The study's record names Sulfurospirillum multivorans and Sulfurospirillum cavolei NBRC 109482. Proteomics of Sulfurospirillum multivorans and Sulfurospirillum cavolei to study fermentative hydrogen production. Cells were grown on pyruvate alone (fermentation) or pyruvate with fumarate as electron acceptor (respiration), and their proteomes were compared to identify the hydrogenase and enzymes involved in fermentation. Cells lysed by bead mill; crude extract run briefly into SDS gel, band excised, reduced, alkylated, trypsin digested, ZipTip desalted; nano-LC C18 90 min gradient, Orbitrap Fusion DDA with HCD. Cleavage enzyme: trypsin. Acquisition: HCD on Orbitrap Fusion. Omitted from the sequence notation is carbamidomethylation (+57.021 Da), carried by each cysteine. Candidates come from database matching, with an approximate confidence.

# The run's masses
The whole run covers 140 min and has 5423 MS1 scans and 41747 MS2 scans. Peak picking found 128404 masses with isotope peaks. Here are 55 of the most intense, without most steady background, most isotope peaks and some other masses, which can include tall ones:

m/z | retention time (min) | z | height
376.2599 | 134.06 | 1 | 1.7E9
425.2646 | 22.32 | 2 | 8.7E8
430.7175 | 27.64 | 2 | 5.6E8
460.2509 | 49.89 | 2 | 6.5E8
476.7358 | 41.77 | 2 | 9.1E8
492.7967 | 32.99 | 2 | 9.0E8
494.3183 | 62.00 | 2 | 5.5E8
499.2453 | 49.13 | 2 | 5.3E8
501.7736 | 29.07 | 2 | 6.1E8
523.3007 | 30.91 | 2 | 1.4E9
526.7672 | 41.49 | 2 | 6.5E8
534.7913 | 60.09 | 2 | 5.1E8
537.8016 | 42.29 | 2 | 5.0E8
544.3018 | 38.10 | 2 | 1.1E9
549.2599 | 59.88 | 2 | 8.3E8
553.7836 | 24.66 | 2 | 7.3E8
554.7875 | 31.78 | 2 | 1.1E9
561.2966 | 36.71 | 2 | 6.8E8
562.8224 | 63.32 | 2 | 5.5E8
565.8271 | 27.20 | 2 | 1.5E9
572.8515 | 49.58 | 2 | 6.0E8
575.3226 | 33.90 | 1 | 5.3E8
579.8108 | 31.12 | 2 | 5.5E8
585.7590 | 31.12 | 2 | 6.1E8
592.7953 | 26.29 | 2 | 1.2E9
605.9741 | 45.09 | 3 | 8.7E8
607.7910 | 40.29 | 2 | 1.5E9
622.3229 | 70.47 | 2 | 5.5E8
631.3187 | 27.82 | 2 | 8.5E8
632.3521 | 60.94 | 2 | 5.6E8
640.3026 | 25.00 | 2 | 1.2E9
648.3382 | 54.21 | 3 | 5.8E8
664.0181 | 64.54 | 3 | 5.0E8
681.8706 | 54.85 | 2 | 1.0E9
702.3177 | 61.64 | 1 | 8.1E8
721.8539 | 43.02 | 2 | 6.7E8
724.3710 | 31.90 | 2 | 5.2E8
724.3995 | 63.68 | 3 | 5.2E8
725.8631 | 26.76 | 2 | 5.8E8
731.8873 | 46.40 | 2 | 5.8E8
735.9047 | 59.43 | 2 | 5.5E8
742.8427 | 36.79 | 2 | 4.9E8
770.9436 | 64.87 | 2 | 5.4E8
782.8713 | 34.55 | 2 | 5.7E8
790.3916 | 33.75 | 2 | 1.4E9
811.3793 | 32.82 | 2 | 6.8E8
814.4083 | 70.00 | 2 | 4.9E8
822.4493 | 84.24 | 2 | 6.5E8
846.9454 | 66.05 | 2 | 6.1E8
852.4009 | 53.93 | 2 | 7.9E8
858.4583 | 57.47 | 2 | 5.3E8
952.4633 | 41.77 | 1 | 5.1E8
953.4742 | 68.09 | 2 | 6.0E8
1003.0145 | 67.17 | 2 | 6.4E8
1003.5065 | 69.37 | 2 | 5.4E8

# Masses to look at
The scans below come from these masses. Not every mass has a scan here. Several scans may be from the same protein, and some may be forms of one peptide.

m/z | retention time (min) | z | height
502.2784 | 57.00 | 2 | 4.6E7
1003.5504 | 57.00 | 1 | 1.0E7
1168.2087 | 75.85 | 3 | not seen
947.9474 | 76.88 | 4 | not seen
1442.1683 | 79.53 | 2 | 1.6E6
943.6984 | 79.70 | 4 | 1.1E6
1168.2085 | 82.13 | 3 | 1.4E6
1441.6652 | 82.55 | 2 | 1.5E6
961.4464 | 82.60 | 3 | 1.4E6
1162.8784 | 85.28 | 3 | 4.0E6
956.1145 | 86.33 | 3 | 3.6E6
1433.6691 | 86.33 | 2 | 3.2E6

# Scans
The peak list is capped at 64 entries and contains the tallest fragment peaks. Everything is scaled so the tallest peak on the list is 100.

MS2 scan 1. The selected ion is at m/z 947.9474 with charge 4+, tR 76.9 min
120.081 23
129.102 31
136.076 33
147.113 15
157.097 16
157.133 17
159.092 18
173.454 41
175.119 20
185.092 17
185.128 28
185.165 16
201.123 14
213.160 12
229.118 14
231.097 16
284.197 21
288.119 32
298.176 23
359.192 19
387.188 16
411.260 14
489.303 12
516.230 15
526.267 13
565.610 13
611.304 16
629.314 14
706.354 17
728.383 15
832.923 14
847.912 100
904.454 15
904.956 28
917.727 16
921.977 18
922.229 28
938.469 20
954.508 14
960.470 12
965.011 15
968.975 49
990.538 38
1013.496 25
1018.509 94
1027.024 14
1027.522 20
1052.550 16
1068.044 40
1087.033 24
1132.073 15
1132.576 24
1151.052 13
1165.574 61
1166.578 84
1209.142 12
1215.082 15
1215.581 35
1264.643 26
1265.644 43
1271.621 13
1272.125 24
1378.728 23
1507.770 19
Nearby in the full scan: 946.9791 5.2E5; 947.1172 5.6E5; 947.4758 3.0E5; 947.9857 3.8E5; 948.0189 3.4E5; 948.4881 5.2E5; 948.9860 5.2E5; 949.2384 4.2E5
Rank 1: ALVWDDDAAM[Oxidation]GSNYQVVEIPADLMDKATEYRER with an M+1 precursor, 60%; or ALVW[Oxidation]DDDAAMGSNYQVVEIPADLMDKATEYRER with an M+1 precursor, 25%
Protein: Elongation factor G (fusA, A0AA86AJA1)
Interpreted peaks (best match): y1 +R 175.119, y8 1052.550, y11++ +LMD 706.354, y14++ +PAD 847.912, y14+++ 565.610, y15++ +I 904.454, y16++ +E 968.975, y17++ +V 1018.509, y18++ +V 1068.044, y19++ +Q 1132.073, b2 +AL 185.128, b3 +V 284.197, y16-NH3++ 960.470, a2 157.133, immonium Y 136.076, immonium W 159.092, y15++ isotope 904.956, y19++ isotope 1132.576

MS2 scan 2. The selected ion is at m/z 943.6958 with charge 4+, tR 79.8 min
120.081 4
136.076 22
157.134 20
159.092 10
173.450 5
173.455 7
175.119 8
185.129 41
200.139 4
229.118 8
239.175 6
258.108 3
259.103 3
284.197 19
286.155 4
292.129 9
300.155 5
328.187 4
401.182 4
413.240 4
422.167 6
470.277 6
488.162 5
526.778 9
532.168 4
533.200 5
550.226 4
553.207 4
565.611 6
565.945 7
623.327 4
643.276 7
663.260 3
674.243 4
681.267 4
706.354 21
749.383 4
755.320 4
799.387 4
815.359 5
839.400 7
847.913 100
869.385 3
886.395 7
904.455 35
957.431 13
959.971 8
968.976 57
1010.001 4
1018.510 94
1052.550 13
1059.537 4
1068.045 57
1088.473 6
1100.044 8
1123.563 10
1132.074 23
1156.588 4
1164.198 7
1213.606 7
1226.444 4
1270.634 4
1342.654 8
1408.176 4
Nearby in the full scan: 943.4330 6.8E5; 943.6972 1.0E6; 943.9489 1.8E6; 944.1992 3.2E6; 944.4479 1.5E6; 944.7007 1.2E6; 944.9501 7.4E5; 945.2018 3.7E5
Rank 1: ALVWDDDAAMGSNYQVVEIPADLMDKATEYRER, 99%
Protein: Elongation factor G (fusA, A0AA86AJA1)
Interpreted peaks: y1 +R 175.119, y4 +YRE 623.327, y8 1052.550, y8++ 526.778, y11++ +LMD 706.354, y13++ +AD 799.387, y14++ +P 847.913, y14+++ 565.611, y15++ +I 904.455, y16++ +E 968.976, y17++ +V 1018.510, y18++ +V 1068.045, y19++ +Q 1132.074, y20++ +Y 1213.606, y21++ +N 1270.634, y23++ +GS 1342.654, y24++ +M 1408.176, b2 +AL 185.129, b3 +V 284.197, b4 +W 470.277, b7 +DDD 815.359, b8 +A 886.395, b9 +A 957.431, b10 +M 1088.473, y2-H2O 286.155, y14-NH3++ 839.400, y16-H2O++ 959.971, y17-NH3++ 1010.001, y18-NH3++ 1059.537, y19-NH3++ 1123.563, a2 157.134, int KA 200.139, int VE 229.118, int DAA 258.108, int GSN 259.103, int YQ 292.129, int ADL 300.155, int VVE 328.187, int VWD 401.182, int GSNY 422.167, int WDDD 532.168, int PADLMD 643.276, immonium Y 136.076, immonium W 159.092, y14+++ isotope 565.945

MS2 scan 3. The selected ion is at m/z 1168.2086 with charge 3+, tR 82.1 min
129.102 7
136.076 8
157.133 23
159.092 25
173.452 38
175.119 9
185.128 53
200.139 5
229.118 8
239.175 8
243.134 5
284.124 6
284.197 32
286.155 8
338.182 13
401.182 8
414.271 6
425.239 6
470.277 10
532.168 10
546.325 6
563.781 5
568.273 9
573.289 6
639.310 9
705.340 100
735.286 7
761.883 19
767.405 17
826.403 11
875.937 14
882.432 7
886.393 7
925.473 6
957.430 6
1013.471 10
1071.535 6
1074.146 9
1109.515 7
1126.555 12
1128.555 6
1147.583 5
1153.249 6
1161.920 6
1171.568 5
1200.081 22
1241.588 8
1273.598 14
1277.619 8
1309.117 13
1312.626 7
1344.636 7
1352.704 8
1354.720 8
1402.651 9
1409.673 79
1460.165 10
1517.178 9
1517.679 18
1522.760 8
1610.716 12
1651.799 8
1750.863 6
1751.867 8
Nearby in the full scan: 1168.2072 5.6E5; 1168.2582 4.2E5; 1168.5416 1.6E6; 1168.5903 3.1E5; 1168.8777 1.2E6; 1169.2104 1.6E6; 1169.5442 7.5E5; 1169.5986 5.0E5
Relative to scan 2, the neutral mass is about 269.15 Da lighter. Recurring here: that scan's b2, b3, b4, b8, b9 and y1. Shifted by that mass, divided by the ion's charge: that scan's y24++ to 1273.598 (y22++ here).
Rank 1: ALVWDDDAAM[Oxidation]GSNYQVVEIPADLMDKATEYR, 99%
Protein: Elongation factor G (fusA, A0AA86AJA1)
Interpreted peaks: y1 +R 175.119, y2 +Y 338.182, y4 +TE 568.273, y5 +A 639.310, y6 +K 767.405, y7 +D 882.432, y8 +M 1013.471, y9 +L 1126.555, y9++ 563.781, y10 +D 1241.588, y11 +A 1312.626, y12 +P 1409.673, y12++ 705.340, y13 +I 1522.760, y13++ 761.883, y14 +E 1651.799, y14++ 826.403, y15 +V 1750.863, y15++ 875.937, y16++ +V 925.473, y20++ 1171.568, y21++ +G 1200.081, y22++ +M[Oxidation] 1273.598, y23++ +A 1309.117, y24++ +A 1344.636, y27++ +DDD 1517.178, b2 +AL 185.128, b3 +V 284.197, b4 +W 470.277, b8 886.393, b9 +A 957.430, a2 157.133, int KA 200.139, int VE 229.118, int EI 243.134, int PAD 284.124, int VW 286.155, int VWD 401.182, int WDDD 532.168, immonium Y 136.076, immonium W 159.092, y27++ isotope 1517.679, y15 isotope 1751.867

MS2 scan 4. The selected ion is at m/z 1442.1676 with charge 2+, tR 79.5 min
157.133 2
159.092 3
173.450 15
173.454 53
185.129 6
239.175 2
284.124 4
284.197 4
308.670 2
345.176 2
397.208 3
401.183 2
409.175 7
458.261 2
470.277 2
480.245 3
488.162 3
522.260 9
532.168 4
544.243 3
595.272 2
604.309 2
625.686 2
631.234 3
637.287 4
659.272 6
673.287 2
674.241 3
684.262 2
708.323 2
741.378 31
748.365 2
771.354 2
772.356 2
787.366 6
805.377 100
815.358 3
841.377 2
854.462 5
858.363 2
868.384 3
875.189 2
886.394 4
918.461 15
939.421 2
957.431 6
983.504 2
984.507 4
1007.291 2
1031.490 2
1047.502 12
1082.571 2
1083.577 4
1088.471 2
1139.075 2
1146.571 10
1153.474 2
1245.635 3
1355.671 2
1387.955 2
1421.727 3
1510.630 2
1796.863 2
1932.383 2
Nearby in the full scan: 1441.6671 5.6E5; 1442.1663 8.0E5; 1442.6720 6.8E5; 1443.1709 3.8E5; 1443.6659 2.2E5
Rank 1: ALVWDDDAAMGSNYQVVEIPADLM[Oxidation]DK with an M+1 precursor, 98%
Protein: Elongation factor G (fusA, A0AA86AJA1)
Interpreted peaks: y3 +M[Oxidation]DK 409.175, y4 +L 522.260, y5 +D 637.287, y6 +A 708.323, y7 +P 805.377, y8 +I 918.461, y9 +E 1047.502, y10 +V 1146.571, y11 +V 1245.635, b2 +AL 185.129, b3 +V 284.197, b4 +W 470.277, b7 +DDD 815.358, b8 +A 886.394, b9 +A 957.431, b10 +M 1088.471, y3-CH4SO 345.176, y4-CH4SO 458.261, y7-CH4SO 741.378, y7-H2O 787.366, y8-CH4SO 854.462, y9-CH4SO 983.504, y10-CH4SO 1082.571, b8-H2O 868.384, b9-H2O 939.421, a2 157.133, int PAD 284.124, int IPAD 397.208, int VWD 401.183, int WDDD 532.168, int PADLM[Oxidation] 544.243, int PADLM[Oxidation]D 659.272, immonium W 159.092, y9-CH4SO isotope 984.507, y10-CH4SO isotope 1083.577

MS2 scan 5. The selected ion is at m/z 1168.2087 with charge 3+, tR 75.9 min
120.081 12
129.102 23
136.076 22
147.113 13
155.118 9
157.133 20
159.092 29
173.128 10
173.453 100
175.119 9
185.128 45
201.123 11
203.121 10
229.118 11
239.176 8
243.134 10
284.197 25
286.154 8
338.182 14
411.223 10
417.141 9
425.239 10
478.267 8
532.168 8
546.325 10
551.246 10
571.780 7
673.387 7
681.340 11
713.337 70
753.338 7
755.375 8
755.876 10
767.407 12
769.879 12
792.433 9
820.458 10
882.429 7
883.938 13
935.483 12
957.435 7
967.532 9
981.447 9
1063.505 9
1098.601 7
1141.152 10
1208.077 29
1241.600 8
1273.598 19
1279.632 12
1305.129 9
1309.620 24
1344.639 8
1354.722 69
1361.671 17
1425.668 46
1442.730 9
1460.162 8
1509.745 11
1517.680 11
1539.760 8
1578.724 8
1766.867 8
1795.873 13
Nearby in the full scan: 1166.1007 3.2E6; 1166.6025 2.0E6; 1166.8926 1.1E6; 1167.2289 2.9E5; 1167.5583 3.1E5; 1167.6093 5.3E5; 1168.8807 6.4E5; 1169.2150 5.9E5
The same precursor as scan 3, but 6 min earlier. A modification may sit on another residue here, which would move the fragments between the two sites. The peaks in common include that scan's b3, b9, y1, y2, y6, y7, y22++ and y24++.
Rank 1: ALVWDDDAAMGSNYQVVEIPADLM[Oxidation]DKATEYR, 90%
Protein: Elongation factor G (fusA, A0AA86AJA1)
Interpreted peaks: y1 +R 175.119, y2 +Y 338.182, y6 767.407, y7 +D 882.429, y9++ +LM[Oxidation] 571.780, y12 +PAD 1425.668, y12++ 713.337, y13++ +I 769.879, y15 +VE 1766.867, y15++ 883.938, y21++ 1208.077, y22++ +M 1273.598, y24++ +AA 1344.639, b2 +AL 185.128, b3 +V 284.197, b9 957.435, y4-NH3 551.246, y12-CH4SO 1361.671, y12-CH4SO++ 681.340, y22-CH4SO++ 1241.600, a2 157.133, int VE-CO 201.123, int VE 229.118, int EI 243.134, int VW 286.154, int EIPA 411.223, int WDD 417.141, int WDDD 532.168, immonium Y 136.076, immonium W 159.092

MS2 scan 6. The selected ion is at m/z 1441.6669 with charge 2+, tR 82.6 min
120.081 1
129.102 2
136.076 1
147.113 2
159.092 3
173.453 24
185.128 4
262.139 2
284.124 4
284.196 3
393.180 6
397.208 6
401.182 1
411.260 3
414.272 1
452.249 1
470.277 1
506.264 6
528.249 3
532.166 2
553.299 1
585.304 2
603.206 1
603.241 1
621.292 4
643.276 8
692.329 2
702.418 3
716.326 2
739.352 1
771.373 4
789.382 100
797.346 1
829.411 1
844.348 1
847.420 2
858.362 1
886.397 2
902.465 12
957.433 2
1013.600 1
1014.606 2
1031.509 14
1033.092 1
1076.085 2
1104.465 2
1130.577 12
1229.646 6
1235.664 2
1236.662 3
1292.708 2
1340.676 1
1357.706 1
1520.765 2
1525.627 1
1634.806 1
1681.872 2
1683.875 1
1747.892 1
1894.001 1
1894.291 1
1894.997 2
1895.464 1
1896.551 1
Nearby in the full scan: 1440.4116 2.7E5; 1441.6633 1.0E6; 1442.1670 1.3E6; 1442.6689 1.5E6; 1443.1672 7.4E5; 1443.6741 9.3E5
Compared with scan 3, the neutral mass is about 620.28 Da lighter. Recurring here: scan 3's b2, b3, b4, b8 and b9. Moved by the same mass: scan 3's y7 to 262.139 (y2 here), y8 to 393.180 (y3 here), y9 to 506.264 (y4 here), y10 to 621.292 (y5 here), y11 to 692.329 (y6 here).
Rank 1: ALVWDDDAAM[Oxidation]GSNYQVVEIPADLMDK, 99%
Protein: Elongation factor G (fusA, A0AA86AJA1)
Interpreted peaks: y1 +K 147.113, y2 +D 262.139, y3 +M 393.180, y4 +L 506.264, y5 +D 621.292, y6 +A 692.329, y7 +P 789.382, y8 +I 902.465, y9 +E 1031.509, y10 +V 1130.577, y11 +V 1229.646, y12 +Q 1357.706, y13 +Y 1520.765, y14 +N 1634.806, b2 +AL 185.128, b3 +V 284.196, b4 +W 470.277, b5 +D 585.304, b8 +DDA 886.397, b9 +A 957.433, b10 +M[Oxidation] 1104.465, b14 1525.627, y1-H2O 129.102, y7-H2O 771.373, y12-NH3 1340.676, b7-H2O 797.346, int PAD 284.124, int IPAD 397.208, int VWD 401.182, int PADLM 528.249, int WDDD 532.166, int PADLMD 643.276, immonium Y 136.076, immonium W 159.092

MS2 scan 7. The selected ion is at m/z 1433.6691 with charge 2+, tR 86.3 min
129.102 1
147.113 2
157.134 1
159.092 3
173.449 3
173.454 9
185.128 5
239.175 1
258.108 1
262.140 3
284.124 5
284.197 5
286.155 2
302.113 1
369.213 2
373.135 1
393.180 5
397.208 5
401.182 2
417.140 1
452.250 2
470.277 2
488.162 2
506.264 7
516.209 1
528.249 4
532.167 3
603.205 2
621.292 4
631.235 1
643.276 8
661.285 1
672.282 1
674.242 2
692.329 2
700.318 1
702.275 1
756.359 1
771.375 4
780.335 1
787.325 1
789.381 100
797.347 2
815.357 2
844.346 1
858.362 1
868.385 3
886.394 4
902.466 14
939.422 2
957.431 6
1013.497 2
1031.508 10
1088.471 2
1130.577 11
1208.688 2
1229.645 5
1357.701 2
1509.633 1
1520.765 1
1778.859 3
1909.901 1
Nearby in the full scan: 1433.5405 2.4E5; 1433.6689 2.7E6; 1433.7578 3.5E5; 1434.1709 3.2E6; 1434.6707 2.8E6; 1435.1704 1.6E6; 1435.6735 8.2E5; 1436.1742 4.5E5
Relative to scan 6, this peptide measures about 16.00 Da lighter. Recurring here: scan 6's y6, y7, y8, y9, y10, y11, y12 and y13. Shifted by that mass: scan 6's b10 to 1088.471, b14 to 1509.633.
Rank 1: ALVWDDDAAMGSNYQVVEIPADLMDK, 99%
Protein: Elongation factor G (fusA, A0AA86AJA1)
Interpreted peaks: y1 +K 147.113, y2 +D 262.140, y3 +M 393.180, y4 +L 506.264, y5 +D 621.292, y6 +A 692.329, y7 +P 789.381, y8 +I 902.466, y9 +E 1031.508, y10 +V 1130.577, y11 +V 1229.645, y12 +Q 1357.701, y13 +Y 1520.765, y16 +GSN 1778.859, y17 +M 1909.901, b2 +AL 185.128, b3 +V 284.197, b4 +W 470.277, b7 +DDD 815.357, b8 +A 886.394, b9 +A 957.431, b10 +M 1088.471, b14 1509.633, y1-H2O 129.102, y7-H2O 771.375, y9-H2O 1013.497, b7-H2O 797.347, b8-H2O 868.385, b9-H2O 939.422, a2 157.134, int DAA 258.108, int PAD 284.124, int VW 286.155, int WD 302.113, int DDAA 373.135, int IPAD 397.208, int VWD 401.182, int WDD 417.140, int VWDD 516.209, int PADLM 528.249, int WDDD 532.167, int PADLMD 643.276, immonium W 159.092

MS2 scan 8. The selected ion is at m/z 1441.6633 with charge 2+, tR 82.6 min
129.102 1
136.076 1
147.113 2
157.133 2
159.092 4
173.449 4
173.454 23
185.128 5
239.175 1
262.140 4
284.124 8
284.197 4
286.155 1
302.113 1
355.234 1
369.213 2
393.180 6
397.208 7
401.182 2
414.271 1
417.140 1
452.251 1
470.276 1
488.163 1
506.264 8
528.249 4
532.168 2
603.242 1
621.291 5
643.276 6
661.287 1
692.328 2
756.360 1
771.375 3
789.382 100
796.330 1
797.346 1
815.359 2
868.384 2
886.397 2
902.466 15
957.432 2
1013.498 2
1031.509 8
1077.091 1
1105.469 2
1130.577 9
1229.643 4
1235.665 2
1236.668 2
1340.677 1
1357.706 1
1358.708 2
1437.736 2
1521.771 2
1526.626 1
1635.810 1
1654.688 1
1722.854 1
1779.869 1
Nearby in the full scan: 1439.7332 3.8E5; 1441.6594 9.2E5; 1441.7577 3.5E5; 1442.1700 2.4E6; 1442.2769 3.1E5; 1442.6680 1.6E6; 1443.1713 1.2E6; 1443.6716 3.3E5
The same precursor as scan 6 and at about the same time. Shared peaks include that scan's y5, y6, y7, y8, y9, y10, y11 and y12.
Rank 1: ALVWDDDAAM[Oxidation]GSNYQVVEIPADLMDK, 99%
Protein: Elongation factor G (fusA, A0AA86AJA1)
Interpreted peaks: y1 +K 147.113, y2 +D 262.140, y3 +M 393.180, y4 +L 506.264, y5 +D 621.291, y6 +A 692.328, y7 +P 789.382, y8 +I 902.466, y9 +E 1031.509, y10 +V 1130.577, y11 +V 1229.643, y12 +Q 1357.706, b2 +AL 185.128, b3 +V 284.197, b4 +W 470.276, b7 +DDD 815.359, b8 +A 886.397, b9 +A 957.432, y1-H2O 129.102, y7-H2O 771.375, y9-H2O 1013.498, y12-NH3 1340.677, b7-H2O 797.346, b8-H2O 868.384, a2 157.133, int PAD 284.124, int VW 286.155, int WD 302.113, int IPAD 397.208, int VWD 401.182, int WDD 417.140, int PADLM 528.249, int WDDD 532.168, int PADLMD 643.276, immonium Y 136.076, immonium W 159.092

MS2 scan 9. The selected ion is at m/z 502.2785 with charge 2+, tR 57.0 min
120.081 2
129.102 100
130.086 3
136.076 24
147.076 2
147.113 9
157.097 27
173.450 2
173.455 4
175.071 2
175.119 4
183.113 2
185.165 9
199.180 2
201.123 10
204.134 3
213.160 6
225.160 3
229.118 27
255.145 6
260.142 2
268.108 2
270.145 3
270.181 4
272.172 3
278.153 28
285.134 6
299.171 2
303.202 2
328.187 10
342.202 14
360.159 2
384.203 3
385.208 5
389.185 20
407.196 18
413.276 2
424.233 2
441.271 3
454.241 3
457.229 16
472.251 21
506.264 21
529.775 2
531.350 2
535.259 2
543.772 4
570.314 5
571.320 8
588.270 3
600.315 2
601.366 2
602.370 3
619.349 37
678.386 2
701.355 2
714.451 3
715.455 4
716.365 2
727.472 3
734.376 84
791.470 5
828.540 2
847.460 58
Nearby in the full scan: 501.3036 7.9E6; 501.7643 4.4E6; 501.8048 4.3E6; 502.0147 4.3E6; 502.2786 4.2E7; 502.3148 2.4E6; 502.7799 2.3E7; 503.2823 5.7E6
Rank 1: GVIDLVEMK, 99%
Protein: Elongation factor G (fusA, A0AA86AJA1)
Interpreted peaks: y1 +K 147.113, y2 +M 278.153, y3 +E 407.196, y4 +V 506.264, y5 +L 619.349, y6 +D 734.376, y7 +I 847.460, y7++ 424.233, b2 +GV 157.097, b3 +I 270.181, b4 +D 385.208, y1-NH3 130.086, y2-H2O 260.142, y3-H2O 389.185, y6-H2O 716.365, a2 129.102, int VI-CO 185.165, int ID-CO 201.123, int VI 213.160, int ID 229.118, int VID 328.187, int IDL 342.202, int VEM 360.159, int VIDL 441.271, int DLVE 457.229

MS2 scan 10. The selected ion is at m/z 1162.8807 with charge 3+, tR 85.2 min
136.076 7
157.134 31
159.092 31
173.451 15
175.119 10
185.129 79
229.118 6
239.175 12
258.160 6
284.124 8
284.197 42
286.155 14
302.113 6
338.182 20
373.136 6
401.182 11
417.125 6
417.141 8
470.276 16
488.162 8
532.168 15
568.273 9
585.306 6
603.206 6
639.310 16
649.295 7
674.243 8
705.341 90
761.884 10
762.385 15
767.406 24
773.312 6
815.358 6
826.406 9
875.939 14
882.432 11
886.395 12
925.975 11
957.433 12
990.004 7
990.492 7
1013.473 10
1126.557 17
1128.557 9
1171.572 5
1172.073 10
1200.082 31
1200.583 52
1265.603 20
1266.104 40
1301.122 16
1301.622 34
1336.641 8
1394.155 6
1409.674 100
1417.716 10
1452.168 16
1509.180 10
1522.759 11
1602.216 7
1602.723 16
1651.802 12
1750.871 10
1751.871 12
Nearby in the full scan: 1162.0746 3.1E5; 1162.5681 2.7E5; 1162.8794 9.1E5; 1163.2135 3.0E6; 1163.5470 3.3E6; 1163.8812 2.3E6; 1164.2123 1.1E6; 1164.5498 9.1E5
Relative to scan 3, this peptide measures about 15.98 Da lighter. Recurring here: scan 3's y13, y13++, y14, y14++, y15, y15++, y20++ and y21++. Moved by the same mass, divided by the ion's charge: that scan's y22++ to 1265.603, y23++ to 1301.122, y24++ to 1336.641, y27++ to 1509.180.
Rank 1: ALVWDDDAAMGSNYQVVEIPADLMDKATEYR, 99%
Protein: Elongation factor G (fusA, A0AA86AJA1)
Interpreted peaks: y1 +R 175.119, y2 +Y 338.182, y4 +TE 568.273, y5 +A 639.310, y6 +K 767.406, y7 +D 882.432, y8 +M 1013.473, y9 +L 1126.557, y12 +PAD 1409.674, y12++ 705.341, y13 +I 1522.759, y13++ 761.884, y14 +E 1651.802, y14++ 826.406, y15 +V 1750.871, y15++ 875.939, y20++ 1171.572, y21++ +G 1200.082, y22++ +M 1265.603, y23++ +A 1301.122, y24++ +A 1336.641, y25++ +D 1394.155, y27++ +DD 1509.180, y28++ +W 1602.216, b2 +AL 185.129, b3 +V 284.197, b4 +W 470.276, b5 +D 585.306, b7 +DD 815.358, b8 +A 886.395, b9 +A 957.433, a2 157.134, int VE 229.118, int VW-CO 258.160, int PAD 284.124, int VW 286.155, int WD 302.113, int DDAA 373.136, int VWD 401.182, int DDDA 417.125, int WDD 417.141, int WDDD 532.168, immonium Y 136.076, immonium W 159.092, y13++ isotope 762.385, y20++ isotope 1172.073, y21++ isotope 1200.583, y22++ isotope 1266.104, y23++ isotope 1301.622, y28++ isotope 1602.723, y15 isotope 1751.871

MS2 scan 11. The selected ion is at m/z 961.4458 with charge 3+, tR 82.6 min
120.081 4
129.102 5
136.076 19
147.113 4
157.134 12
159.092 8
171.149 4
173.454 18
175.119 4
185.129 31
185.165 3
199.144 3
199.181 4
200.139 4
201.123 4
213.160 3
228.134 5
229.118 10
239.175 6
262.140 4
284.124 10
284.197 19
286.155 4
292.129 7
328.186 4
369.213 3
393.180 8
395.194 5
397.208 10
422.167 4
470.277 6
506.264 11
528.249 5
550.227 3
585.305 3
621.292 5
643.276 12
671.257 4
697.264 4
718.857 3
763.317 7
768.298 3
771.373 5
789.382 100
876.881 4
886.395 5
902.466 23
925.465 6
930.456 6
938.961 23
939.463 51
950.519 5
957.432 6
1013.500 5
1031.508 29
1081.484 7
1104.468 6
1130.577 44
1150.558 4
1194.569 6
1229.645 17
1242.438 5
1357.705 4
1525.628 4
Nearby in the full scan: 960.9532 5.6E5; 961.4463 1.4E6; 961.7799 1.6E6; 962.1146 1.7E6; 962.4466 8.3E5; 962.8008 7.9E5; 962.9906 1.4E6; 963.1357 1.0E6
Same neutral mass as scan 8, at another charge and at about the same time. The peaks in common include scan 8's y4, y5, y7, y8, y9, y10, y11 and y12.
Rank 1: ALVWDDDAAM[Oxidation]GSNYQVVEIPADLMDK, 99%
Protein: Elongation factor G (fusA, A0AA86AJA1)
Interpreted peaks: y1 +K 147.113, y2 +D 262.140, y3 +M 393.180, y4 +L 506.264, y5 +D 621.292, y7 +PA 789.382, y7++ 395.194, y8 +I 902.466, y9 +E 1031.508, y10 +V 1130.577, y11 +V 1229.645, y12 +Q 1357.705, b2 +AL 185.129, b3 +V 284.197, b4 +W 470.277, b5 +D 585.305, b8 +DDA 886.395, b9 +A 957.432, b10 +M[Oxidation] 1104.468, b14 1525.628, y1-H2O 129.102, y7-H2O 771.373, y9-H2O 1013.500, a2 157.134, int VV-CO 171.149, int LV-CO 185.165, int VV 199.144, int QV-CO 200.139, int VE-CO 201.123, int LV 213.160, int QV 228.134, int VE 229.118, int PAD 284.124, int VW 286.155, int YQ 292.129, int VVE 328.186, int IPAD 397.208, int GSNY 422.167, int PADLM 528.249, int PADLMD 643.276, immonium Y 136.076, immonium W 159.092

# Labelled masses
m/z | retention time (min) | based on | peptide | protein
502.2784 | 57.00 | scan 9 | GVIDLVEMK | fusA
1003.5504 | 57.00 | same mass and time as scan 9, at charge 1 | GVIDLVEMK | fusA
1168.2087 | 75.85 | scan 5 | ALVWDDDAAMGSNYQVVEIPADLM[Oxidation]DKATEYR | fusA
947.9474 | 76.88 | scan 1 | ALVWDDDAAM[Oxidation]GSNYQVVEIPADLMDKATEYRER with an M+1 precursor (site uncertain) | fusA
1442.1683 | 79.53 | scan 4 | ALVWDDDAAMGSNYQVVEIPADLM[Oxidation]DK with an M+1 precursor | fusA
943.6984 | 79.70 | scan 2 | ALVWDDDAAMGSNYQVVEIPADLMDKATEYRER | fusA
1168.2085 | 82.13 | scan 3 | ALVWDDDAAM[Oxidation]GSNYQVVEIPADLMDKATEYR | fusA
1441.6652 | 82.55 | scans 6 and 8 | ALVWDDDAAM[Oxidation]GSNYQVVEIPADLMDK | fusA
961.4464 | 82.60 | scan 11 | ALVWDDDAAM[Oxidation]GSNYQVVEIPADLMDK | fusA
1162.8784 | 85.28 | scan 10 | ALVWDDDAAMGSNYQVVEIPADLMDKATEYR | fusA
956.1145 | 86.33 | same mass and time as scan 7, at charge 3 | ALVWDDDAAMGSNYQVVEIPADLMDK | fusA
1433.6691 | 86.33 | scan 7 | ALVWDDDAAMGSNYQVVEIPADLMDK | fusA

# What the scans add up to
- Scans 1, 2, 3, 4, 5, 6, 7, 8, 9, 10 and 11: 4 peptides of Elongation factor G (fusA, A0AA86AJA1). These scans cover residues 174-215 of its 692 residues.